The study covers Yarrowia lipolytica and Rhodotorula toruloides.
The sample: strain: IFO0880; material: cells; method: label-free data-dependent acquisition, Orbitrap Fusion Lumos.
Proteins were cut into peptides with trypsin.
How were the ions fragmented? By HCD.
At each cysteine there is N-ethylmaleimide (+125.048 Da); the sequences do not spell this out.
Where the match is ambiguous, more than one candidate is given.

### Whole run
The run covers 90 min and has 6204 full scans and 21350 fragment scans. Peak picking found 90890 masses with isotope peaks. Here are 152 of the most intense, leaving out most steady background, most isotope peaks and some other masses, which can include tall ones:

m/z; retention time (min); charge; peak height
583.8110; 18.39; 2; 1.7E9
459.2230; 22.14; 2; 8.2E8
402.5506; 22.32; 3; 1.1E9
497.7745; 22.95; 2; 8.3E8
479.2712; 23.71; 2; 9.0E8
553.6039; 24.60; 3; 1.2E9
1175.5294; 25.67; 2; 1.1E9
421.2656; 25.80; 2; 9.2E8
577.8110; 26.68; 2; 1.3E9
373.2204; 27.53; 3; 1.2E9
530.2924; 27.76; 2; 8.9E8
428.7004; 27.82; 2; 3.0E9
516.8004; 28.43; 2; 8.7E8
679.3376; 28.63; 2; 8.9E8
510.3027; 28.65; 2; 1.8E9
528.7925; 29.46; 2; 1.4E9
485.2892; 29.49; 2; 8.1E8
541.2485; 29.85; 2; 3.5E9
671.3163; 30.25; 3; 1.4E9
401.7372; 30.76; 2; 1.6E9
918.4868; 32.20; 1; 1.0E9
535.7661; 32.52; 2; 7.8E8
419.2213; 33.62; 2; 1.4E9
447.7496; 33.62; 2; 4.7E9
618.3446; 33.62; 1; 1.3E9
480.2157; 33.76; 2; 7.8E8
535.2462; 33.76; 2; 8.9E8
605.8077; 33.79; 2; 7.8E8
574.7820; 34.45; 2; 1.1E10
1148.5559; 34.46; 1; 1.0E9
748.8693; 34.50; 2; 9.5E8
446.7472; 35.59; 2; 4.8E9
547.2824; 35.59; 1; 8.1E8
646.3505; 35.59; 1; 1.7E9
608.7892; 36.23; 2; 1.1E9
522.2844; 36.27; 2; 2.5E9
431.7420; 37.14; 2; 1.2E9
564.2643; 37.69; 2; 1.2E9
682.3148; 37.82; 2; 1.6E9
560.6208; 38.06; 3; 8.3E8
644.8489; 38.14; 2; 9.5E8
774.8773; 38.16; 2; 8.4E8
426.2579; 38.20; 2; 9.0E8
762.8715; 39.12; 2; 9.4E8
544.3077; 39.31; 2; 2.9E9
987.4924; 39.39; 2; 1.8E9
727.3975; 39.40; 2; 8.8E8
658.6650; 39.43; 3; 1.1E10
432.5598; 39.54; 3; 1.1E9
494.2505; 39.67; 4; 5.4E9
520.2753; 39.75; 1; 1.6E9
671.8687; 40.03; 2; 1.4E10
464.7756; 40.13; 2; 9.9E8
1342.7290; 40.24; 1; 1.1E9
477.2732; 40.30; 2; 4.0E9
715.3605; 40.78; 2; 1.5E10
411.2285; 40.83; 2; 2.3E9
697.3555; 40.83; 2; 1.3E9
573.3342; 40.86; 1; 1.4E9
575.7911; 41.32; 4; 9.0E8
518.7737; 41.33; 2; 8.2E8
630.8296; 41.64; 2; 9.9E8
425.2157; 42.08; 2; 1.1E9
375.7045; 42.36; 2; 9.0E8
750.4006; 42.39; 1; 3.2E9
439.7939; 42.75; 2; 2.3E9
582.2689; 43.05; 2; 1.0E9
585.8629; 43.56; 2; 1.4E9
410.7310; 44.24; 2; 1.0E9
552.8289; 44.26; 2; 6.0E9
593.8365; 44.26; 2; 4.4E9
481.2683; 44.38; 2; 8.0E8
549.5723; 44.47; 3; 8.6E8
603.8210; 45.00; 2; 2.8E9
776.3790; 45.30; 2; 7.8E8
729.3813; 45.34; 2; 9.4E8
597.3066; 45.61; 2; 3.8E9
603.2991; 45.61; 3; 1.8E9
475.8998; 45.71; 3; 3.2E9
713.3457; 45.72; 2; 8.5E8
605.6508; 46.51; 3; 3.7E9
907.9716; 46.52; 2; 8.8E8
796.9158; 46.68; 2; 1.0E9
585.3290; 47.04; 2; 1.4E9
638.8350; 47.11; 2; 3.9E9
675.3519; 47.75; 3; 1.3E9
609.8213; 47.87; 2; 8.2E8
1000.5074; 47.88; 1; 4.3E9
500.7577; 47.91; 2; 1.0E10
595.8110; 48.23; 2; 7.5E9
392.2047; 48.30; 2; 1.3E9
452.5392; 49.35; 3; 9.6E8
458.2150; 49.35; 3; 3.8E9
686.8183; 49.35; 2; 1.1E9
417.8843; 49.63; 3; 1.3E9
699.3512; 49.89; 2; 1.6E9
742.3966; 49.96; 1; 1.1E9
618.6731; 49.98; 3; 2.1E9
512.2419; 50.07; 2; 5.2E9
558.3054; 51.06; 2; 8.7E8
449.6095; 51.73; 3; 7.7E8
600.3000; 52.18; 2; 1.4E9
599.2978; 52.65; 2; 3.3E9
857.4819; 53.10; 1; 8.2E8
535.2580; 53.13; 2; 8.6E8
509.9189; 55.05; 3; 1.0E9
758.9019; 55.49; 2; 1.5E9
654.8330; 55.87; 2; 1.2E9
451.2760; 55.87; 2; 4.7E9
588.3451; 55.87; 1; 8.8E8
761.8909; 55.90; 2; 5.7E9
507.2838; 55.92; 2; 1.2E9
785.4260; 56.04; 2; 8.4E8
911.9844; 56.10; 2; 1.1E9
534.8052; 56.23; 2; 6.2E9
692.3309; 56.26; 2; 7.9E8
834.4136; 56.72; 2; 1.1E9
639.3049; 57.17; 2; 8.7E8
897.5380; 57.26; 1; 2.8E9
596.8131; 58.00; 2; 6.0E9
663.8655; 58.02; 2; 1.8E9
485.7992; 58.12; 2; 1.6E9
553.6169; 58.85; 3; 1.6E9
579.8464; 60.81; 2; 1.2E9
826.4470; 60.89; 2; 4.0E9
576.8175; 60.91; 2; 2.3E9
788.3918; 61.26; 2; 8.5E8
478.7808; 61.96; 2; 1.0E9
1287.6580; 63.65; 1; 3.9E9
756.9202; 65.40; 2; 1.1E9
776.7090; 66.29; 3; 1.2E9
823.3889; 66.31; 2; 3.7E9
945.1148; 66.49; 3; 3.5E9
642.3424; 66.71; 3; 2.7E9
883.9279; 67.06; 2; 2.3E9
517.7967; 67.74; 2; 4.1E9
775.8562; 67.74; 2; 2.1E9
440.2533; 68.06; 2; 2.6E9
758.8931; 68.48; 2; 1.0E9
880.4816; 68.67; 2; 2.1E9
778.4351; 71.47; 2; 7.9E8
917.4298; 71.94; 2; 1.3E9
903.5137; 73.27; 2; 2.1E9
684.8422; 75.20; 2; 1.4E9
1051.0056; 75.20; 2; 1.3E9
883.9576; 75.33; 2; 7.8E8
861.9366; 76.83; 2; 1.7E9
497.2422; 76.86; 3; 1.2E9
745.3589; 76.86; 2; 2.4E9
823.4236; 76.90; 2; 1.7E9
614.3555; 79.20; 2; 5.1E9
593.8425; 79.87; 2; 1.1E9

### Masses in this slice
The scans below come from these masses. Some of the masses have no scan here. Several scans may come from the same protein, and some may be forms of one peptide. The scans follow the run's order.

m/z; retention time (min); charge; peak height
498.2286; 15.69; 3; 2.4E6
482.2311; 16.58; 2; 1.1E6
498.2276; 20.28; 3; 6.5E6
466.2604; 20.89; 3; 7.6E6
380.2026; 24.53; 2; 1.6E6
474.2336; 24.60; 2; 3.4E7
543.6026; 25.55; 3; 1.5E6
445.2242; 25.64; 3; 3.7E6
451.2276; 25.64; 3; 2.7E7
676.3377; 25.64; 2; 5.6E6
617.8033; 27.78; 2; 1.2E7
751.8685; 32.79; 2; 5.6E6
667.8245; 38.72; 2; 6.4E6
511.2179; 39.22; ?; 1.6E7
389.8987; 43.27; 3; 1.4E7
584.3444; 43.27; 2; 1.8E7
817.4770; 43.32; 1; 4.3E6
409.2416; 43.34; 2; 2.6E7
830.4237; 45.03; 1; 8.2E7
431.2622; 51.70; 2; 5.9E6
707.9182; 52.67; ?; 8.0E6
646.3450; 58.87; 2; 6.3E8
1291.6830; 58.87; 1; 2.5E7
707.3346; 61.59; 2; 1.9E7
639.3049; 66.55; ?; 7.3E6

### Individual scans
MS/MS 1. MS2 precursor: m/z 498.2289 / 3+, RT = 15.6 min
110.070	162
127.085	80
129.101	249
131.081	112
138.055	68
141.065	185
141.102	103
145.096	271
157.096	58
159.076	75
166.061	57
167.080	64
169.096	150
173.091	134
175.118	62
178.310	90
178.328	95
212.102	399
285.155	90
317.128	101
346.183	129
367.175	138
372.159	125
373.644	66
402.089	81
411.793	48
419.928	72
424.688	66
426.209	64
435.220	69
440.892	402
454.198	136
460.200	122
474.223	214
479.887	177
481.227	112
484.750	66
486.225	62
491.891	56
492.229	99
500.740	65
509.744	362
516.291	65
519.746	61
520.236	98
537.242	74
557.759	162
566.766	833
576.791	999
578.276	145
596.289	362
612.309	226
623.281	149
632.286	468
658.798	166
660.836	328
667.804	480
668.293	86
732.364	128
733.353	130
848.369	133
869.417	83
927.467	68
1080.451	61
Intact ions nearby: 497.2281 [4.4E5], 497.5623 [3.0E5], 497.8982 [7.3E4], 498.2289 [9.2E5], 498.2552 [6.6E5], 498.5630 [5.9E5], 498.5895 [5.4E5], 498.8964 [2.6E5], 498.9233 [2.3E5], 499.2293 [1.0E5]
Possible sequences:
- GTAMNAVDHPH(+15.99)GGGR [70%]
- GTAMNAVDHP(+15.99)HGGGR [5%]
- other [25%]
Positional isomers that this scan does not fully resolve.
Source protein: Large ribosomal subunit protein uL2m (FGENESH: predicted gene_8.105, A0A0K3CFA8), if the peptide is right
Assigned peaks for the first candidate: Imm-H (110.07), a2 (131.08), b2-H2O (141.07), int. TA-CO (145.10), b2 (159.08), int. TA (173.09), y1 (175.12), b3-H2O (212.10), int. NAV (285.16), int. AMN (317.13), y4 (346.18), y7^2+ (367.18), y8^2+ (424.69), y9^2+ (474.22), precursor-H2O^3+ (492.23), y10-H2O^2+ (500.74), y10^2+ (509.74), y11-H2O^2+ (557.76), y11^2+ (566.77), y6 (596.29), y12-H2O^2+ (623.28), y12^2+ (632.29), y13-H2O^2+ (658.80), y13^2+ (667.80), y7 (733.35), y8 (848.37)

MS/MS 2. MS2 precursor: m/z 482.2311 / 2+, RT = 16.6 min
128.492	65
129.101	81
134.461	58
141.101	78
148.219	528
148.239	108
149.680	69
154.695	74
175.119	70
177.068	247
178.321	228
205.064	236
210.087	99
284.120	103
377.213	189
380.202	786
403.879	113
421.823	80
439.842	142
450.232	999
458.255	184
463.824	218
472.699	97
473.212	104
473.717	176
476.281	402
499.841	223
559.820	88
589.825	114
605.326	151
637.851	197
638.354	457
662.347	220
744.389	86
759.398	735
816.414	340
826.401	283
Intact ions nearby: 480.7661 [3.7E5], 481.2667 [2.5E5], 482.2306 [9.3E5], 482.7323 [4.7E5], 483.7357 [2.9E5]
Possible sequences:
- M(+15.99)GPGEVTTR [99%]
Source protein: BY PROTMAP: gi|472584894|gb|EMS22469.1| ATP-binding cassette, subfamily B (MDR/TAP), member 1 [Rhodosporidium toruloides NP11] gi|647400971|emb|CDR46869.1| RHTO0S13e02740g1_1 [Rhodosporidium torulo... (FGENESH: predicted gene_18.8, A0A0K3CVY7)
Assigned peaks: y1 (175.12), a2 (177.07), b2 (205.06), y3 (377.21), y7^2+ (380.20), precursor-CH4SO^2+ (450.23), precursor-NH3^2+ (473.72), y4 (476.28), y5 (605.33), y6 (662.35), y7 (759.40), y8 (816.41)

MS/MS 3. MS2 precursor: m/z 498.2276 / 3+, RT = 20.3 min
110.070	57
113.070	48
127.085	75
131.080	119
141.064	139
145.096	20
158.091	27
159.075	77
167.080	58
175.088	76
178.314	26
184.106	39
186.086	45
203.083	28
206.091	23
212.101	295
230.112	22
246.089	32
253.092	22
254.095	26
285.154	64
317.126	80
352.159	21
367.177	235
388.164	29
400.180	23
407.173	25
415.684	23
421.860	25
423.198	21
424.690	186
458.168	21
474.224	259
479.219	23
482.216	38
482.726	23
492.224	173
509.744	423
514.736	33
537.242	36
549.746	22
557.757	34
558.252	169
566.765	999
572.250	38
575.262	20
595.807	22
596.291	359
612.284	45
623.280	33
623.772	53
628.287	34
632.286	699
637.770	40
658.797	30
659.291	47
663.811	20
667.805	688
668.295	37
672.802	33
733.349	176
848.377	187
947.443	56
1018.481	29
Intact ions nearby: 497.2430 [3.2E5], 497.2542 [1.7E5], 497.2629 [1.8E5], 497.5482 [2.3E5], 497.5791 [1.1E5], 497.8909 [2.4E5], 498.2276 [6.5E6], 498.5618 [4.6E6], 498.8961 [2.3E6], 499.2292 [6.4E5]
Possible sequences:
- GTAMNAVDHPH(+15.99)GGGR [65%]
- GTAMNAVDHP(+15.99)HGGGR [5%]
- other [30%]
Positional isomers that this scan does not fully resolve.
Source protein: Large ribosomal subunit protein uL2m (FGENESH: predicted gene_8.105, A0A0K3CFA8), if the peptide is right
Assigned peaks for the first candidate: Imm-H (110.07), a2 (131.08), b2-H2O (141.06), y1-NH3 (158.09), b2 (159.08), int. AM-CO (175.09), int. NA (186.09), int. AM (203.08), b3-H2O (212.10), b3 (230.11), int. MN (246.09), int. DH (253.09), int. NAV (285.15), int. AMN (317.13), int. VDH (352.16), y7^2+ (367.18), int. AMNA (388.16), int. NAVD (400.18), y8-H2O^2+ (415.68), y12^3+ (421.86), int. AVDH (423.20), y8^2+ (424.69), b5-NH3 (458.17), y9^2+ (474.22), y14^3+ (479.22), y5-NH3 (482.22), precursor-H2O^3+ (492.22), y10^2+ (509.74), y11-H2O^2+ (557.76), y11-NH3^2+ (558.25), y11^2+ (566.77), y6 (596.29), y12-H2O^2+ (623.28), y12-NH3^2+ (623.77), y12^2+ (632.29), y13-H2O^2+ (658.80), y13-NH3^2+ (659.29), y13^2+ (667.81), y7 (733.35), y8 (848.38), y9 (947.44), y10 (1018.48)

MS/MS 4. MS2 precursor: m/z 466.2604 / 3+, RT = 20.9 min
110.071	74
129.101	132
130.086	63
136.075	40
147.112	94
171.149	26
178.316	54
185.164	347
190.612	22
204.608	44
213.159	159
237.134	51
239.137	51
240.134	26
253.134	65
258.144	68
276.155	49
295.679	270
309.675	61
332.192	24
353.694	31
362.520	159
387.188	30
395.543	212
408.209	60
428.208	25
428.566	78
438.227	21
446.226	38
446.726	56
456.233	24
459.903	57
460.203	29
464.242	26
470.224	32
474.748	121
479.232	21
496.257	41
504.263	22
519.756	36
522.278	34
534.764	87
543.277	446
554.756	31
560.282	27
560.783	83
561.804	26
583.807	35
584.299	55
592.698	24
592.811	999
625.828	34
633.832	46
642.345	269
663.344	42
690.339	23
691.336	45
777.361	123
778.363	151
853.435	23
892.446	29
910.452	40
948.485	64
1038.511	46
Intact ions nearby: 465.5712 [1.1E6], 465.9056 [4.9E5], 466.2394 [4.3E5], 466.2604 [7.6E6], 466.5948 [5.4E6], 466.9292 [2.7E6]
Possible sequences:
- LVVHERPAYGQK [99%]
Source protein: Large ribosomal subunit protein uL2m (FGENESH: predicted gene_8.105, A0A0K3CFA8)
Assigned peaks: Imm-H (110.07), y1-H2O (129.10), y1-NH3 (130.09), Imm-Y (136.08), y1 (147.11), a2 (185.16), b2 (213.16), int. VH (237.13), y2-NH3 (258.14), y3 (332.19), y9^3+ (362.52), y10^3+ (395.54), y11^3+ (428.57), y8^2+ (474.75), int. VHER (522.28), y9-NH3^2+ (534.76), y9^2+ (543.28), b10^2+ (561.80), y10-H2O^2+ (583.81), y10-NH3^2+ (584.30), y10^2+ (592.81), b11^2+ (625.83), y11-NH3^2+ (633.83), y11^2+ (642.35), y6 (663.34), y8 (948.49)

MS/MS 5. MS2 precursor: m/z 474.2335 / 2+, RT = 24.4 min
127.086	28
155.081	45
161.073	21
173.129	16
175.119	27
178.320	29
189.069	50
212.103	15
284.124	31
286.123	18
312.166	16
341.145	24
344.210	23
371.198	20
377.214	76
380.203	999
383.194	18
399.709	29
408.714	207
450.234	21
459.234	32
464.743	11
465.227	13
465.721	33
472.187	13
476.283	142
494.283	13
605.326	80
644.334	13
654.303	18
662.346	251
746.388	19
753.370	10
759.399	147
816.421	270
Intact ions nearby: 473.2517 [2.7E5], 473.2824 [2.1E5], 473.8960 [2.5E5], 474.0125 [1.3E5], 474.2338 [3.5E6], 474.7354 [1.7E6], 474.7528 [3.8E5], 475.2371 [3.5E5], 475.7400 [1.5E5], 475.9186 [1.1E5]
Relative to scan 2, this peptide measures about 16.00 Da lighter. The peaks in common include that scan's y1, y3, y4, y5, y6, y7, y7^2+ and y8. Moved by the same mass: scan 2's b2 to 189.07.
Possible sequences:
- MGPGEVTTR [99%]
Source protein: BY PROTMAP: gi|472584894|gb|EMS22469.1| ATP-binding cassette, subfamily B (MDR/TAP), member 1 [Rhodosporidium toruloides NP11] gi|647400971|emb|CDR46869.1| RHTO0S13e02740g1_1 [Rhodosporidium torulo... (FGENESH: predicted gene_18.8, A0A0K3CVY7)
Assigned peaks: int. GP-CO (127.09), int. GP (155.08), a2 (161.07), y1 (175.12), b2 (189.07), int. GPG (212.10), int. PGE (284.12), b3 (286.12), int. GPGE (341.15), y7-H2O^2+ (371.20), y3 (377.21), y7^2+ (380.20), int. PGEV (383.19), y8-H2O^2+ (399.71), y8^2+ (408.71), precursor-H2O^2+ (465.23), precursor-NH3^2+ (465.72), b5 (472.19), y4 (476.28), y5 (605.33), y6-H2O (644.33), y6 (662.35), y7 (759.40), y8 (816.42)

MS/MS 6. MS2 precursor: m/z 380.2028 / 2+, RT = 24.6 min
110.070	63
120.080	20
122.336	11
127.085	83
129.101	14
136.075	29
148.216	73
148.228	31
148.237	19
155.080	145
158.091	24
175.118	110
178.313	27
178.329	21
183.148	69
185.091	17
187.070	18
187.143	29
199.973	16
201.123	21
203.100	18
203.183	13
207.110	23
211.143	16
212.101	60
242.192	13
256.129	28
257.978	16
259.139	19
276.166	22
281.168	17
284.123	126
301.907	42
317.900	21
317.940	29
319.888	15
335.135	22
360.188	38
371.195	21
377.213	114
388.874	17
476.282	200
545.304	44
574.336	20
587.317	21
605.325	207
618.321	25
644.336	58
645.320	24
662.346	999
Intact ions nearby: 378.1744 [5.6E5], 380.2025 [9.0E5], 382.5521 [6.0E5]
Relative to scan 5, the neutral mass is about 188.06 Da lighter. Recurring here: that scan's y1, y3, y4, y5 and y6. Moved by the same mass: scan 5's b5 to 284.12 (b3 here).
Possible sequences:
- PGEVTTR [99%]
Source protein: BY PROTMAP: gi|472584894|gb|EMS22469.1| ATP-binding cassette, subfamily B (MDR/TAP), member 1 [Rhodosporidium toruloides NP11] gi|647400971|emb|CDR46869.1| RHTO0S13e02740g1_1 [Rhodosporidium torulo... (FGENESH: predicted gene_18.8, A0A0K3CVY7)
Assigned peaks: a2 (127.09), b2 (155.08), y1-NH3 (158.09), y1 (175.12), int. TT-H2O (185.09), int. GE (187.07), int. VT (201.12), int. TT (203.10), a3 (256.13), y2-NH3 (259.14), y2 (276.17), b3 (284.12), y3-NH3 (360.19), precursor-H2O^2+ (371.20), y3 (377.21), y4 (476.28), y5-H2O (587.32), y5 (605.33), y6-H2O (644.34), y6-NH3 (645.32), y6 (662.35)

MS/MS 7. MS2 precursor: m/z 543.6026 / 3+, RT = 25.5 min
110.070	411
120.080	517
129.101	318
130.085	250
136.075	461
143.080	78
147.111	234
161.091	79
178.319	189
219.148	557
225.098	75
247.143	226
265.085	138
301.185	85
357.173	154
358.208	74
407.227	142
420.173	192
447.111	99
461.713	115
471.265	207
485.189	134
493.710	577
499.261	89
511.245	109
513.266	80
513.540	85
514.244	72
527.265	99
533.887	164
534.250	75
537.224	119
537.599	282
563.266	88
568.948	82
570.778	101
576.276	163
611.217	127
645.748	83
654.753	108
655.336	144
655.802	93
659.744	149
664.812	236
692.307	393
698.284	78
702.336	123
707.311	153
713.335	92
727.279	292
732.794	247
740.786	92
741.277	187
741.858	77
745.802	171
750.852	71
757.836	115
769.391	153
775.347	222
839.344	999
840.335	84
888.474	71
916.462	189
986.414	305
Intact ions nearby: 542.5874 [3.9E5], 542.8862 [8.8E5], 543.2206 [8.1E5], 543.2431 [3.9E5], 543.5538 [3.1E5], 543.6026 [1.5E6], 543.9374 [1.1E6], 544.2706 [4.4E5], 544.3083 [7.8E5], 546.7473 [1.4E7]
Possible sequences:
- RAVSGPSGGFHSMGPGK [99%]
Source protein: Protein CPL1-like domain-containing protein (Rt10032_c08g3418, A0A511KG94)
Assigned peaks: Imm-H (110.07), Imm-F (120.08), y1-H2O (129.10), y1-NH3 (130.09), y1 (147.11), y3 (301.19), y7^2+ (357.17), y4 (358.21), b5 (471.27), b11^2+ (527.27), precursor-H2O^3+ (537.60), b12^2+ (570.78), y6 (576.28), b14-H2O^2+ (655.80), b14^2+ (664.81), y7 (713.34), b16^2+ (741.86), b9 (769.39), b10 (916.46)

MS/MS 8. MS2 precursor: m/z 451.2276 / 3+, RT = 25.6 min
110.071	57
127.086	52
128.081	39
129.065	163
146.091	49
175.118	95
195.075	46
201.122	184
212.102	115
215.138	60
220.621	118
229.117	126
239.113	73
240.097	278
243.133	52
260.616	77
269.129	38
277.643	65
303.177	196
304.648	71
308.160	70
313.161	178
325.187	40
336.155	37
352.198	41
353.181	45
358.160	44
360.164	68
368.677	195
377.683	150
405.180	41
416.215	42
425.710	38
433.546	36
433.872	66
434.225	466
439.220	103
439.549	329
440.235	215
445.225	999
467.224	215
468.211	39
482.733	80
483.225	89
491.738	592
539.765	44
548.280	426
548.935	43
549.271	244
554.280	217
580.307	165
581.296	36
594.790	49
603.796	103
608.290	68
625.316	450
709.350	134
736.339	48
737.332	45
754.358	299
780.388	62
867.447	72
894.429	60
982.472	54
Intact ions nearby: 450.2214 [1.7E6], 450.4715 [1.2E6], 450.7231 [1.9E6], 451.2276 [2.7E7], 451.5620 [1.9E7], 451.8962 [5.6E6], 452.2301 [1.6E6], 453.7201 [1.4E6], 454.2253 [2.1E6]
Possible sequences:
- QQLDLEANHQR [99%]
Source protein: BY PROTMAP: gi|472584894|gb|EMS22469.1| ATP-binding cassette, subfamily B (MDR/TAP), member 1 [Rhodosporidium toruloides NP11] gi|647400971|emb|CDR46869.1| RHTO0S13e02740g1_1 [Rhodosporidium torulo... (FGENESH: predicted gene_18.8, A0A0K3CVY7)
Assigned peaks: Imm-H (110.07), y1 (175.12), int. LD-CO (201.12), int. LE-CO (215.14), y3^2+ (220.62), int. LD (229.12), b2-H2O (239.11), b2-NH3 (240.10), int. LE (243.13), y4-NH3^2+ (269.13), y4^2+ (277.64), y2 (303.18), y5-NH3^2+ (304.65), y5^2+ (313.16), b3-H2O (352.20), b3-NH3 (353.18), int. DLE (358.16), y6-H2O^2+ (368.68), y6^2+ (377.68), y7-NH3^2+ (425.71), y7^2+ (434.23), y3 (440.24), precursor-H2O^3+ (445.23), b4-H2O (467.22), b4-NH3 (468.21), y8-H2O^2+ (482.73), y8-NH3^2+ (483.23), y8^2+ (491.74), y9-NH3^2+ (539.77), y9^2+ (548.28), y4 (554.28), b5-H2O (580.31), b5-NH3 (581.30), y10-NH3^2+ (603.80), y5-NH3 (608.29), y5 (625.32), b6-H2O (709.35), y6-NH3 (737.33), y6 (754.36), b7-H2O (780.39), y7 (867.45), b8-H2O (894.43), y8 (982.47)

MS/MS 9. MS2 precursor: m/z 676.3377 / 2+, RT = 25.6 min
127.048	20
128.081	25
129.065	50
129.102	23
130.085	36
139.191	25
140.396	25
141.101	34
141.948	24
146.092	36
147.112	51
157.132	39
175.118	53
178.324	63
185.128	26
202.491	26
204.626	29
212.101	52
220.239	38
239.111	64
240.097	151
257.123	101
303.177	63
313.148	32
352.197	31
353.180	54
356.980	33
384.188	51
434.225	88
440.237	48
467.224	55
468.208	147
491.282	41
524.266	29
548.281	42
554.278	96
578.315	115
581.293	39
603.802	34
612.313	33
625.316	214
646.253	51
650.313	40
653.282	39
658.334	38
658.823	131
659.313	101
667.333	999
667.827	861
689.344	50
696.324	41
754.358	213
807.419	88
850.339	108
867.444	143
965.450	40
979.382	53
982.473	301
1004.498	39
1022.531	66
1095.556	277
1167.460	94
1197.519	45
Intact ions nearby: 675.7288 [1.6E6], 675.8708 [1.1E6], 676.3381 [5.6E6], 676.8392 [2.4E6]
The same neutral mass as scan 8, at another charge and at about the same time. The peaks in common include that scan's y3, y4, y5, y6, y7, y7^2+, y8 and y9^2+.
Possible sequences:
- QQLDLEANHQR [99%]
Source protein: BY PROTMAP: gi|472584894|gb|EMS22469.1| ATP-binding cassette, subfamily B (MDR/TAP), member 1 [Rhodosporidium toruloides NP11] gi|647400971|emb|CDR46869.1| RHTO0S13e02740g1_1 [Rhodosporidium torulo... (FGENESH: predicted gene_18.8, A0A0K3CVY7)
Assigned peaks: y1 (175.12), b2-H2O (239.11), b2-NH3 (240.10), b2 (257.12), y2 (303.18), b3-H2O (352.20), b3-NH3 (353.18), y7^2+ (434.23), y3 (440.24), b4-H2O (467.22), b4-NH3 (468.21), y9^2+ (548.28), y4 (554.28), b5-NH3 (581.29), y10-NH3^2+ (603.80), y10^2+ (612.31), y5 (625.32), precursor-H2O^2+ (667.33), precursor-NH3^2+ (667.83), y6 (754.36), y7 (867.44), y8-NH3 (965.45), y8 (982.47), y9 (1095.56)

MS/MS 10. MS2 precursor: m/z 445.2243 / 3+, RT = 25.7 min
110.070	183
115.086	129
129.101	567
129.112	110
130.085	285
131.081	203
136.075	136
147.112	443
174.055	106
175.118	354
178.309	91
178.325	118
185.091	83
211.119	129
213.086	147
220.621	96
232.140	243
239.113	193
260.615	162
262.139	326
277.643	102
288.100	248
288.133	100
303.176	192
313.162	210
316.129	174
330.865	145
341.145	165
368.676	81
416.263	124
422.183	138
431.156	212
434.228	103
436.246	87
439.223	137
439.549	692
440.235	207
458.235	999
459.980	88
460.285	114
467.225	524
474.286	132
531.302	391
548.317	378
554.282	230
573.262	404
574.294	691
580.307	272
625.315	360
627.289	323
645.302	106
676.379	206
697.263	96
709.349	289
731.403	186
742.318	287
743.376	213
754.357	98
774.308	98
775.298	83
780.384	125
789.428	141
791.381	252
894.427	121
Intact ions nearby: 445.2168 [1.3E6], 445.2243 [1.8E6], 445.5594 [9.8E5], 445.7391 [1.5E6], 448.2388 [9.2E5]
Compared with scan 9, this peptide measures about 18.01 Da lighter. The peaks in common include scan 9's y1, y2, y3, y4, y5, y6 and y7^2+.
Possible sequences:
- QQLD(-18.01)LEANHQR [75%]
- QQLDLE(-18.01)ANHQR [5%]
- other [20%]
Positional isomers that this scan does not fully resolve.
Source protein: BY PROTMAP: gi|472584894|gb|EMS22469.1| ATP-binding cassette, subfamily B (MDR/TAP), member 1 [Rhodosporidium toruloides NP11] gi|647400971|emb|CDR46869.1| RHTO0S13e02740g1_1 [Rhodosporidium torulo... (FGENESH: predicted gene_18.8, A0A0K3CVY7)
Assigned peaks for the first candidate: Imm-H (110.07), Imm-R (129.11), y1 (175.12), y3^2+ (220.62), b2-H2O (239.11), y4^2+ (277.64), y2 (303.18), y5^2+ (313.16), y6-H2O^2+ (368.68), y7^2+ (434.23), precursor-H2O^3+ (439.22), precursor-NH3^3+ (439.55), y3 (440.24), b4 (467.23), y4 (554.28), b5 (580.31), y5 (625.32), b6 (709.35), y6 (754.36), b7 (780.38), b8 (894.43)

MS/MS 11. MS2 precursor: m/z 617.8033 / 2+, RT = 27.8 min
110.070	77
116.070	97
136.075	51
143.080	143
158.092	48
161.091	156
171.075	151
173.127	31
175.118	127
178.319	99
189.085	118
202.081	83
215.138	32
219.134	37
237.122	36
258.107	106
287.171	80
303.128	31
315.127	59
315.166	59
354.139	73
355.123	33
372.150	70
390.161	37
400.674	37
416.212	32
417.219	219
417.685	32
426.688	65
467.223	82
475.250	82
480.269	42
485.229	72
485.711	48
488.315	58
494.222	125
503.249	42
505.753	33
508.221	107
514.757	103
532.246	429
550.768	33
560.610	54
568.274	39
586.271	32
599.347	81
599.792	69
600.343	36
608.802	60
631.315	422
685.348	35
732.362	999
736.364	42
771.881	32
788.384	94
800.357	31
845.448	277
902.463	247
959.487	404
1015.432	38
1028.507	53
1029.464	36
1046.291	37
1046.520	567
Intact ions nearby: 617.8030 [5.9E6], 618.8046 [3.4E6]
Possible sequences:
- STSGGLTVDANGR [99%]
Source protein: BY PROTMAP: gi|472585203|gb|EMS22769.1| transcriptional activator Myb [Rhodosporidium toruloides NP11] gi|647400030|emb|CDR45123.1| RHTO0S10e05248g1_1 [Rhodosporidium toruloides] (FGENESH: predicted gene_6.187, A0A0K3CCE1)
Assigned peaks: y1-NH3 (158.09), a2 (161.09), b2-H2O (171.08), y1 (175.12), b2 (189.09), int. SGG (202.08), int. LT (215.14), b3-H2O (258.11), int. TSGG (303.13), b4-H2O (315.13), int. SGGL (315.17), b5-H2O (372.15), b5 (390.16), y4 (417.22), a6 (475.25), b6-H2O (485.23), b6 (503.25), y11-H2O^2+ (514.76), y5 (532.25), precursor-H2O^2+ (608.80), y6 (631.32), b8-H2O (685.35), y7 (732.36), y8 (845.45), y9 (902.46), y10 (959.49), y11-H2O (1028.51), y11 (1046.52)

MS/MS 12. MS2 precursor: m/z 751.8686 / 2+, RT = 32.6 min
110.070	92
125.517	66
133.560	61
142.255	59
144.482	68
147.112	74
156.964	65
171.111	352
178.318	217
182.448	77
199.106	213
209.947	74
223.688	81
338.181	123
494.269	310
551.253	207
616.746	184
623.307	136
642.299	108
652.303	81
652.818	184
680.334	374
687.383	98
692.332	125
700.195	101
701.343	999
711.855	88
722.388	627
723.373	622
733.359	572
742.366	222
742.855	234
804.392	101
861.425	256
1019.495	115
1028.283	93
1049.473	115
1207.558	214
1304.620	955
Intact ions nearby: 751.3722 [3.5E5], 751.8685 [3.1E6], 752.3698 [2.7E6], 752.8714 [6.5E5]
Possible sequences:
- TPPSTSAGGIGDVSEK [45%]
- TPPSTSAGGLGDVSEK [45%]
Leucine and isoleucine cannot be told apart here.
Source protein: BY PROTMAP: gi|472584894|gb|EMS22469.1| ATP-binding cassette, subfamily B (MDR/TAP), member 1 [Rhodosporidium toruloides NP11] gi|647400971|emb|CDR46869.1| RHTO0S13e02740g1_1 [Rhodosporidium torulo... (FGENESH: predicted gene_18.8, A0A0K3CVY7)
Assigned peaks for the first candidate: y1 (147.11), a2 (171.11), b2 (199.11), b7 (642.30), y14^2+ (652.82), y15-H2O^2+ (692.33), y15^2+ (701.34), precursor-H2O^2+ (742.86), y8 (804.39), y9 (861.43), y11 (1019.50), y13 (1207.56), y14 (1304.62)

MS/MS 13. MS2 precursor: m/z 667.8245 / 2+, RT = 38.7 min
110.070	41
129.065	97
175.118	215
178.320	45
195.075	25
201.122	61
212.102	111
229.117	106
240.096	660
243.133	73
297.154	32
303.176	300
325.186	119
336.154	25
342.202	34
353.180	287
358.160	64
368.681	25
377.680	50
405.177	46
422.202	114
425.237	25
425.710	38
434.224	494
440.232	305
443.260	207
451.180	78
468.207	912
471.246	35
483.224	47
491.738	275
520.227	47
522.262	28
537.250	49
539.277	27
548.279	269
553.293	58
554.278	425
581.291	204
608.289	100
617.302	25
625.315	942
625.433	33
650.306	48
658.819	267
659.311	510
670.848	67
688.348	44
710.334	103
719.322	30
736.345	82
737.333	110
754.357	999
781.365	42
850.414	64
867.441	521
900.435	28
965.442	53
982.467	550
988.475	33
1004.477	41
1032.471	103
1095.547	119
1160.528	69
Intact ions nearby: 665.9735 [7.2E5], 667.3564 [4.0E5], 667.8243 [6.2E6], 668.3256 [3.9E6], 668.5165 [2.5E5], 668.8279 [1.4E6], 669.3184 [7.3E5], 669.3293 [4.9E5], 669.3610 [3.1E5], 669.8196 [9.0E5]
Against scan 9, the neutral mass is about 17.03 Da lighter. Recurring here: that scan's y4, y5, y6, y7, y7^2+, y8, y9 and y9^2+. Shifted by that mass: that scan's b2 to 240.10.
Possible sequences:
- (-17.03)-QQLDLEANHQR [99%]
Source protein: BY PROTMAP: gi|472584894|gb|EMS22469.1| ATP-binding cassette, subfamily B (MDR/TAP), member 1 [Rhodosporidium toruloides NP11] gi|647400971|emb|CDR46869.1| RHTO0S13e02740g1_1 [Rhodosporidium torulo... (FGENESH: predicted gene_18.8, A0A0K3CVY7)
Assigned peaks: Imm-H (110.07), y1 (175.12), int. LD-CO (201.12), a2 (212.10), int. LD (229.12), b2 (240.10), int. LE (243.13), y2 (303.18), a3 (325.19), b3-NH3 (336.15), int. LDL (342.20), b3 (353.18), int. DLE (358.16), y6-H2O^2+ (368.68), y6^2+ (377.68), y7-NH3^2+ (425.71), y7^2+ (434.22), y3 (440.23), b4-NH3 (451.18), b4 (468.21), int. LDLE (471.25), y8-NH3^2+ (483.22), y8^2+ (491.74), y4-NH3 (537.25), y9-H2O^2+ (539.28), y9^2+ (548.28), a5 (553.29), y4 (554.28), b5 (581.29), y5-NH3 (608.29), y5 (625.32), precursor-H2O^2+ (658.82), precursor-NH3^2+ (659.31), b6 (710.33), y6-H2O (736.35), y6-NH3 (737.33), y6 (754.36), b7 (781.37), y7-NH3 (850.41), y7 (867.44), y8-NH3 (965.44), y8 (982.47), a9 (1004.48), b9 (1032.47), y9 (1095.55), b10 (1160.53)

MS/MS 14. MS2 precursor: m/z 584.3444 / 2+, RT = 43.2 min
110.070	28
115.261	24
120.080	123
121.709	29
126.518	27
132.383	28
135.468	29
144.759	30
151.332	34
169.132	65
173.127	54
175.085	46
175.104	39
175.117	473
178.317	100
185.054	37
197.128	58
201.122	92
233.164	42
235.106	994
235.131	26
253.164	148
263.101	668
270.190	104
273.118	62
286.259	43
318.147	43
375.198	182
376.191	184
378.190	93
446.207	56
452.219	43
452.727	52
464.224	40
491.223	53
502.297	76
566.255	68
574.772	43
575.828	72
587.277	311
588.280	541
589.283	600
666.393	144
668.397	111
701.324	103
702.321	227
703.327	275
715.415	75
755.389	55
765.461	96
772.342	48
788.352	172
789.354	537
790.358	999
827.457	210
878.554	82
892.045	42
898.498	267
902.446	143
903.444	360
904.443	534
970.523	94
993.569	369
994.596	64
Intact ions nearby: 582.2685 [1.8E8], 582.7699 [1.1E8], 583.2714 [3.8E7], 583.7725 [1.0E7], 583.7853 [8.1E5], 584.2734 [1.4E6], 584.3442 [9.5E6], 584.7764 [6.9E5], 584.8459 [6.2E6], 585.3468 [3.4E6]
Possible sequences:
- LRAPVEVIDR [99%]
Source protein: BY PROTMAP: gi|472580555|gb|EMS18347.1| carboxylesterase type B [Rhodosporidium toruloides NP11] gi|647401877|emb|CDR48232.1| RHTO0S16e04104g1_1 [Rhodosporidium toruloides] (FGENESH: predicted gene_6.322, A0A0K3CCQ5)
Assigned peaks: y1 (175.12), b2-NH3 (253.16), b2 (270.19), y2-NH3 (273.12), y4 (502.30), precursor-NH3^2+ (575.83), b6 (666.39), b7 (765.46), y7 (827.46), b8 (878.55), y8 (898.50), b9 (993.57)

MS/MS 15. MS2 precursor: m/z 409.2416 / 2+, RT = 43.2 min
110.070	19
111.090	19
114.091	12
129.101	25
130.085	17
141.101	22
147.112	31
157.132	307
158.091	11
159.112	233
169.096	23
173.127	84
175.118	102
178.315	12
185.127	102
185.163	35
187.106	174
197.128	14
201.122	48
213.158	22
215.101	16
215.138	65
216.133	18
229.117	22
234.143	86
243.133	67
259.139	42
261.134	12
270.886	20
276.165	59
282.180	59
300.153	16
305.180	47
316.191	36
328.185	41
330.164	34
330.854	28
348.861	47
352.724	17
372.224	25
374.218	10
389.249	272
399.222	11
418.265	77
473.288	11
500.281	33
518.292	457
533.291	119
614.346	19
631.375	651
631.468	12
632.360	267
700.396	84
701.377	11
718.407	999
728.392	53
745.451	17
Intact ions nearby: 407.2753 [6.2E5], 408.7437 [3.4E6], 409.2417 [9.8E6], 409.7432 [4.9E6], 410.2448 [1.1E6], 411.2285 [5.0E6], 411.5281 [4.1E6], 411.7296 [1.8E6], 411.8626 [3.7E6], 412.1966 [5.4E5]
Possible sequences:
- VSLELTR [95%]
Source protein: BY PROTMAP: gi|472580555|gb|EMS18347.1| carboxylesterase type B [Rhodosporidium toruloides NP11] gi|647401877|emb|CDR48232.1| RHTO0S16e04104g1_1 [Rhodosporidium toruloides] (FGENESH: predicted gene_6.322, A0A0K3CCQ5)
Assigned peaks: y1-NH3 (158.09), a2 (159.11), b2-H2O (169.10), int. SL-CO (173.13), y1 (175.12), b2 (187.11), int. LT-H2O (197.13), int. SL (201.12), int. LT (215.14), int. LE (243.13), y2-NH3 (259.14), y2 (276.17), b3-H2O (282.18), y5^2+ (316.19), int. SLE (330.16), y3-NH3 (372.22), y3 (389.25), y4-H2O (500.28), y4 (518.29), y5-NH3 (614.35), y5 (631.38), y6-H2O (700.40), y6-NH3 (701.38), y6 (718.41)

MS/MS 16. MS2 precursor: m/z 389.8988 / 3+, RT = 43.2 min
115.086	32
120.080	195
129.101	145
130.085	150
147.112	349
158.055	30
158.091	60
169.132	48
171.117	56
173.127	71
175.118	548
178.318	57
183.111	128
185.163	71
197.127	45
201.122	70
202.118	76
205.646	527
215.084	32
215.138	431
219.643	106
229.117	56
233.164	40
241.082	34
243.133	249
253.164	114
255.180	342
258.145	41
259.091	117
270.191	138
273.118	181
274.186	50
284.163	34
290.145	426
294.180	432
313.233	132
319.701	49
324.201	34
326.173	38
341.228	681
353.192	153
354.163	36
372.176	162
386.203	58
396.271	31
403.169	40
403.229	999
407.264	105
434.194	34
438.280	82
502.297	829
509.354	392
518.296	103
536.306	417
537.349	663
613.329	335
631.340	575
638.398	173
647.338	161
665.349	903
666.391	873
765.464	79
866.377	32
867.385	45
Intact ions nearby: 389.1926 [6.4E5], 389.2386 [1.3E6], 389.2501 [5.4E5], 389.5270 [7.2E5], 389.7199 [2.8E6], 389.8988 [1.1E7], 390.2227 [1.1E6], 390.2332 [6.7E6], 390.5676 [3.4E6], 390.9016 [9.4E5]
The same neutral mass as scan 14, at another charge and at about the same time. The peaks in common include scan 14's b2, b6, b7, y1 and y4.
Possible sequences:
- LRAPVEVIDR [99%]
Source protein: BY PROTMAP: gi|472580555|gb|EMS18347.1| carboxylesterase type B [Rhodosporidium toruloides NP11] gi|647401877|emb|CDR48232.1| RHTO0S16e04104g1_1 [Rhodosporidium toruloides] (FGENESH: predicted gene_6.322, A0A0K3CCQ5)
Assigned peaks: y1-NH3 (158.09), int. PV-CO (169.13), b3^2+ (171.12), y1 (175.12), int. PV (197.13), int. VE-CO (201.12), y3^2+ (202.12), b4^2+ (219.64), int. VE (229.12), b2-NH3 (253.16), b2 (270.19), y2-NH3 (273.12), y2 (290.15), a3 (313.23), b3-NH3 (324.20), b3 (341.23), y3-NH3 (386.20), y3 (403.23), b4 (438.28), y4 (502.30), a5 (509.35), b5 (537.35), y5-H2O (613.33), y5 (631.34), a6 (638.40), b6 (666.39), b7 (765.46)

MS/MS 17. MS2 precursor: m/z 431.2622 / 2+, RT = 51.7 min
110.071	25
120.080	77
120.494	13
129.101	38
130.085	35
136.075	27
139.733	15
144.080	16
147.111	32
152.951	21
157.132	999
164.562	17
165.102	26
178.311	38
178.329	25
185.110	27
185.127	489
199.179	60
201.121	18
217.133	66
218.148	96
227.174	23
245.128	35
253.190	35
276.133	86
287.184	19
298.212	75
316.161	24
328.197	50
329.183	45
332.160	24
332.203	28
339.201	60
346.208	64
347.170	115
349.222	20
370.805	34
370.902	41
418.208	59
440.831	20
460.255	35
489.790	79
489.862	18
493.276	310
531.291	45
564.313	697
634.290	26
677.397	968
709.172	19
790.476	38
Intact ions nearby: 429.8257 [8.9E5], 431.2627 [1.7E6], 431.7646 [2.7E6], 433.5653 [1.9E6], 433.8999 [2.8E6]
Possible sequences:
- ALLAFQAK [99%]
Source protein: BY PROTMAP: gi|472586485|gb|EMS24004.1| DNA-binding SAP domain containing protein [Rhodosporidium toruloides NP11] gi|647397889|emb|CDR41281.1| RHTO0S06e00276g1_1 [Rhodosporidium toruloides] (FGENESH: predicted gene_2.8, A0A0K3C7Z6)
Assigned peaks: Imm-F (120.08), y1-H2O (129.10), y1-NH3 (130.09), y1 (147.11), a2 (157.13), b2 (185.13), int. LL-CO (199.18), y2-NH3 (201.12), y2 (218.15), int. LL (227.17), int. FQ (276.13), b3 (298.21), y3-H2O (328.20), y3-NH3 (329.18), y6^2+ (339.20), y3 (346.21), int. AFQ (347.17), int. AFQA (418.21), int. LAFQ (460.26), y4 (493.28), y5 (564.31), y6 (677.40), y7 (790.48)

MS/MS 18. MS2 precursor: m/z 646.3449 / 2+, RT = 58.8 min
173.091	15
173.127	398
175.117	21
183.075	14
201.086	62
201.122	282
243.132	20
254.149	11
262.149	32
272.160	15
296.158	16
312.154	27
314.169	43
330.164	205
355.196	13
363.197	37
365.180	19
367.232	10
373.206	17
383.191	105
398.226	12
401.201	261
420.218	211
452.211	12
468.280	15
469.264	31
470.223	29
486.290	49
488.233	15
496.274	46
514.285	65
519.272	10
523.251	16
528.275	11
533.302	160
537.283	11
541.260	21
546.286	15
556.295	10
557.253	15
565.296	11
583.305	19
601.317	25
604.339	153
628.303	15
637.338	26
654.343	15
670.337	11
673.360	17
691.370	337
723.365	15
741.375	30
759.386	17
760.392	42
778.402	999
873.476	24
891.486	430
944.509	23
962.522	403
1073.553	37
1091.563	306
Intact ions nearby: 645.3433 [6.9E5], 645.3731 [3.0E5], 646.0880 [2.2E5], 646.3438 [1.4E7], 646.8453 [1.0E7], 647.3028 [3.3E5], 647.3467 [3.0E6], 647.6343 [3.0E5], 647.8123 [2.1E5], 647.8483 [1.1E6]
Possible sequences:
- SLEALSSALGTSR [99%]
Source protein: BY PROTMAP: gi|472586485|gb|EMS24004.1| DNA-binding SAP domain containing protein [Rhodosporidium toruloides NP11] gi|647397889|emb|CDR41281.1| RHTO0S06e00276g1_1 [Rhodosporidium toruloides] (FGENESH: predicted gene_2.8, A0A0K3C7Z6)
Assigned peaks: int. EA-CO (173.09), a2 (173.13), y1 (175.12), int. EA-H2O (183.08), int. EA (201.09), b2 (201.12), int. LE (243.13), int. ALS-H2O (254.15), y2 (262.15), int. ALS (272.16), int. LEA-H2O (296.16), b3-H2O (312.15), int. LEA (314.17), b3 (330.16), y3 (363.20), a4 (373.21), b4-H2O (383.19), b4 (401.20), y4 (420.22), a5 (486.29), b5-H2O (496.27), b5 (514.29), y5 (533.30), y11-H2O^2+ (537.28), y11^2+ (546.29), b6-H2O (583.31), b6 (601.32), y6 (604.34), precursor-H2O^2+ (637.34), b7-H2O (670.34), y7-H2O (673.36), y7 (691.37), b8-H2O (741.38), b8 (759.39), y8-H2O (760.39), y8 (778.40), y9-H2O (873.48), y9 (891.49), y10-H2O (944.51), y10 (962.52), y11-H2O (1073.55), y11 (1091.56)

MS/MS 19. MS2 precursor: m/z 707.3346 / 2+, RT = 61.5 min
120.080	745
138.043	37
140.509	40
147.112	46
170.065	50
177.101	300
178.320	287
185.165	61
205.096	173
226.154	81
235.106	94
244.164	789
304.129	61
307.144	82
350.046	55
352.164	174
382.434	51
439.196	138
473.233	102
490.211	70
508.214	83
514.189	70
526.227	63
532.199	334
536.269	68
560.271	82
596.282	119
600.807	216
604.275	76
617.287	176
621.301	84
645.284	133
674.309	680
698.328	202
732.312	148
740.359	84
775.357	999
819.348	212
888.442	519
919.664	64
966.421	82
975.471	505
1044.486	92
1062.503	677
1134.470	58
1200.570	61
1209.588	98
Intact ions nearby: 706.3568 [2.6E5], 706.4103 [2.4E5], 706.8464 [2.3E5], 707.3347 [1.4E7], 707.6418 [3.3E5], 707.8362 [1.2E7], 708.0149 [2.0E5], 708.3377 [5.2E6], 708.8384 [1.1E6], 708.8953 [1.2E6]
Possible sequences:
- GFFSSLTGGSGGDPK [99%]
Source protein: Uncharacterized protein (FGENESH: predicted gene_14.248, A0A0K3CQ82)
Assigned peaks: Imm-F (120.08), y1 (147.11), a2 (177.10), b2 (205.10), y2-H2O (226.15), int. FS (235.11), y2 (244.16), b3 (352.16), b4 (439.20), y5 (473.23), b5-H2O (508.21), b5 (526.23), y6 (560.27), y13-H2O^2+ (596.28), y7 (617.29), b6-H2O (621.30), y8 (674.31), precursor-H2O^2+ (698.33), b7 (740.36), y9 (775.36), y10 (888.44), y11 (975.47), y12-H2O (1044.49), y12 (1062.50)

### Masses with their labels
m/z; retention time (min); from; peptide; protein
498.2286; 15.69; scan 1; GTAMNAVDHPH(+15.99)GGGR (uncertain); Large ribosomal subunit protein uL2m (A0A0K3CFA8), if the peptide is right
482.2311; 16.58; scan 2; M(+15.99)GPGEVTTR; BY PROTMAP: gi|472584894|gb|EMS22469.1| ATP-binding cassette, subfamily B (MDR/TAP), member 1 [Rhodosporidium toruloides NP11] gi|647400971|emb|CDR46869.1| RHTO0S13e02740g1_1 [Rhodosporidium torulo... (A0A0K3CVY7)
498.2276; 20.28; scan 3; GTAMNAVDHPH(+15.99)GGGR (uncertain); Large ribosomal subunit protein uL2m (A0A0K3CFA8), if the peptide is right
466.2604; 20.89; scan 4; LVVHERPAYGQK; Large ribosomal subunit protein uL2m (A0A0K3CFA8)
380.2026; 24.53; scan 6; PGEVTTR; BY PROTMAP: gi|472584894|gb|EMS22469.1| ATP-binding cassette, subfamily B (MDR/TAP), member 1 [Rhodosporidium toruloides NP11] gi|647400971|emb|CDR46869.1| RHTO0S13e02740g1_1 [Rhodosporidium torulo... (A0A0K3CVY7)
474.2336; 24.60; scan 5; MGPGEVTTR; BY PROTMAP: gi|472584894|gb|EMS22469.1| ATP-binding cassette, subfamily B (MDR/TAP), member 1 [Rhodosporidium toruloides NP11] gi|647400971|emb|CDR46869.1| RHTO0S13e02740g1_1 [Rhodosporidium torulo... (A0A0K3CVY7)
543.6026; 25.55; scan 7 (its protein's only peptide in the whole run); RAVSGPSGGFHSMGPGK; Protein CPL1-like domain-containing protein (A0A511KG94) (rests on one peptide)
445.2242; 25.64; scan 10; QQLD(-18.01)LEANHQR (site uncertain); BY PROTMAP: gi|472584894|gb|EMS22469.1| ATP-binding cassette, subfamily B (MDR/TAP), member 1 [Rhodosporidium toruloides NP11] gi|647400971|emb|CDR46869.1| RHTO0S13e02740g1_1 [Rhodosporidium torulo... (A0A0K3CVY7)
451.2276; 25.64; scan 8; QQLDLEANHQR; BY PROTMAP: gi|472584894|gb|EMS22469.1| ATP-binding cassette, subfamily B (MDR/TAP), member 1 [Rhodosporidium toruloides NP11] gi|647400971|emb|CDR46869.1| RHTO0S13e02740g1_1 [Rhodosporidium torulo... (A0A0K3CVY7)
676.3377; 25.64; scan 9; QQLDLEANHQR; BY PROTMAP: gi|472584894|gb|EMS22469.1| ATP-binding cassette, subfamily B (MDR/TAP), member 1 [Rhodosporidium toruloides NP11] gi|647400971|emb|CDR46869.1| RHTO0S13e02740g1_1 [Rhodosporidium torulo... (A0A0K3CVY7)
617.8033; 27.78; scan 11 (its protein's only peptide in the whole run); STSGGLTVDANGR; BY PROTMAP: gi|472585203|gb|EMS22769.1| transcriptional activator Myb [Rhodosporidium toruloides NP11] gi|647400030|emb|CDR45123.1| RHTO0S10e05248g1_1 [Rhodosporidium toruloides] (A0A0K3CCE1) (rests on one peptide)
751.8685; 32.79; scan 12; TPPSTSAGGIGDVSEK (I or L uncertain); BY PROTMAP: gi|472584894|gb|EMS22469.1| ATP-binding cassette, subfamily B (MDR/TAP), member 1 [Rhodosporidium toruloides NP11] gi|647400971|emb|CDR46869.1| RHTO0S13e02740g1_1 [Rhodosporidium torulo... (A0A0K3CVY7)
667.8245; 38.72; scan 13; (-17.03)-QQLDLEANHQR; BY PROTMAP: gi|472584894|gb|EMS22469.1| ATP-binding cassette, subfamily B (MDR/TAP), member 1 [Rhodosporidium toruloides NP11] gi|647400971|emb|CDR46869.1| RHTO0S13e02740g1_1 [Rhodosporidium torulo... (A0A0K3CVY7)
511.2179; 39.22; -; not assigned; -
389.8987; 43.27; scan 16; LRAPVEVIDR; BY PROTMAP: gi|472580555|gb|EMS18347.1| carboxylesterase type B [Rhodosporidium toruloides NP11] gi|647401877|emb|CDR48232.1| RHTO0S16e04104g1_1 [Rhodosporidium toruloides] (A0A0K3CCQ5)
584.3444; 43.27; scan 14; LRAPVEVIDR; BY PROTMAP: gi|472580555|gb|EMS18347.1| carboxylesterase type B [Rhodosporidium toruloides NP11] gi|647401877|emb|CDR48232.1| RHTO0S16e04104g1_1 [Rhodosporidium toruloides] (A0A0K3CCQ5)
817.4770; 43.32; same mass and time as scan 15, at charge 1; VSLELTR; BY PROTMAP: gi|472580555|gb|EMS18347.1| carboxylesterase type B [Rhodosporidium toruloides NP11] gi|647401877|emb|CDR48232.1| RHTO0S16e04104g1_1 [Rhodosporidium toruloides] (A0A0K3CCQ5)
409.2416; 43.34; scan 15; VSLELTR; BY PROTMAP: gi|472580555|gb|EMS18347.1| carboxylesterase type B [Rhodosporidium toruloides NP11] gi|647401877|emb|CDR48232.1| RHTO0S16e04104g1_1 [Rhodosporidium toruloides] (A0A0K3CCQ5)
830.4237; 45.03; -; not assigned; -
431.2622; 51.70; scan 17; ALLAFQAK; BY PROTMAP: gi|472586485|gb|EMS24004.1| DNA-binding SAP domain containing protein [Rhodosporidium toruloides NP11] gi|647397889|emb|CDR41281.1| RHTO0S06e00276g1_1 [Rhodosporidium toruloides] (A0A0K3C7Z6)
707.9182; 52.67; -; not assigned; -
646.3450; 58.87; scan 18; SLEALSSALGTSR; BY PROTMAP: gi|472586485|gb|EMS24004.1| DNA-binding SAP domain containing protein [Rhodosporidium toruloides NP11] gi|647397889|emb|CDR41281.1| RHTO0S06e00276g1_1 [Rhodosporidium toruloides] (A0A0K3C7Z6)
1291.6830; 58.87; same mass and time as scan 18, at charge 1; SLEALSSALGTSR; BY PROTMAP: gi|472586485|gb|EMS24004.1| DNA-binding SAP domain containing protein [Rhodosporidium toruloides NP11] gi|647397889|emb|CDR41281.1| RHTO0S06e00276g1_1 [Rhodosporidium toruloides] (A0A0K3C7Z6)
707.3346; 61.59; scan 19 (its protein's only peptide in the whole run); GFFSSLTGGSGGDPK; Uncharacterized protein (A0A0K3CQ82) (rests on one peptide)
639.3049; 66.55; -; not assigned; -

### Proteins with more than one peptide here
- Scans 2, 5, 6, 8, 9, 10, 12 and 13: 4 peptides of BY PROTMAP: gi|472584894|gb|EMS22469.1| ATP-binding cassette, subfamily B (MDR/TAP), member 1 [Rhodosporidium toruloides NP11] gi|647400971|emb|CDR46869.1| RHTO0S13e02740g1_1 [Rhodosporidium torulo... (FGENESH: predicted gene_18.8, A0A0K3CVY7). These scans cover residues 94-109, 331-339 and 878-888 of its 1482 residues.
- Scans 14, 15 and 16: 2 peptides of BY PROTMAP: gi|472580555|gb|EMS18347.1| carboxylesterase type B [Rhodosporidium toruloides NP11] gi|647401877|emb|CDR48232.1| RHTO0S16e04104g1_1 [Rhodosporidium toruloides] (FGENESH: predicted gene_6.322, A0A0K3CCQ5). These scans cover residues 2-8 and 441-450 of its 560 residues.
- Scans 17 and 18: 2 peptides of BY PROTMAP: gi|472586485|gb|EMS24004.1| DNA-binding SAP domain containing protein [Rhodosporidium toruloides NP11] gi|647397889|emb|CDR41281.1| RHTO0S06e00276g1_1 [Rhodosporidium toruloides] (FGENESH: predicted gene_2.8, A0A0K3C7Z6). These scans cover residues 121-128 and 186-198 of its 284 residues.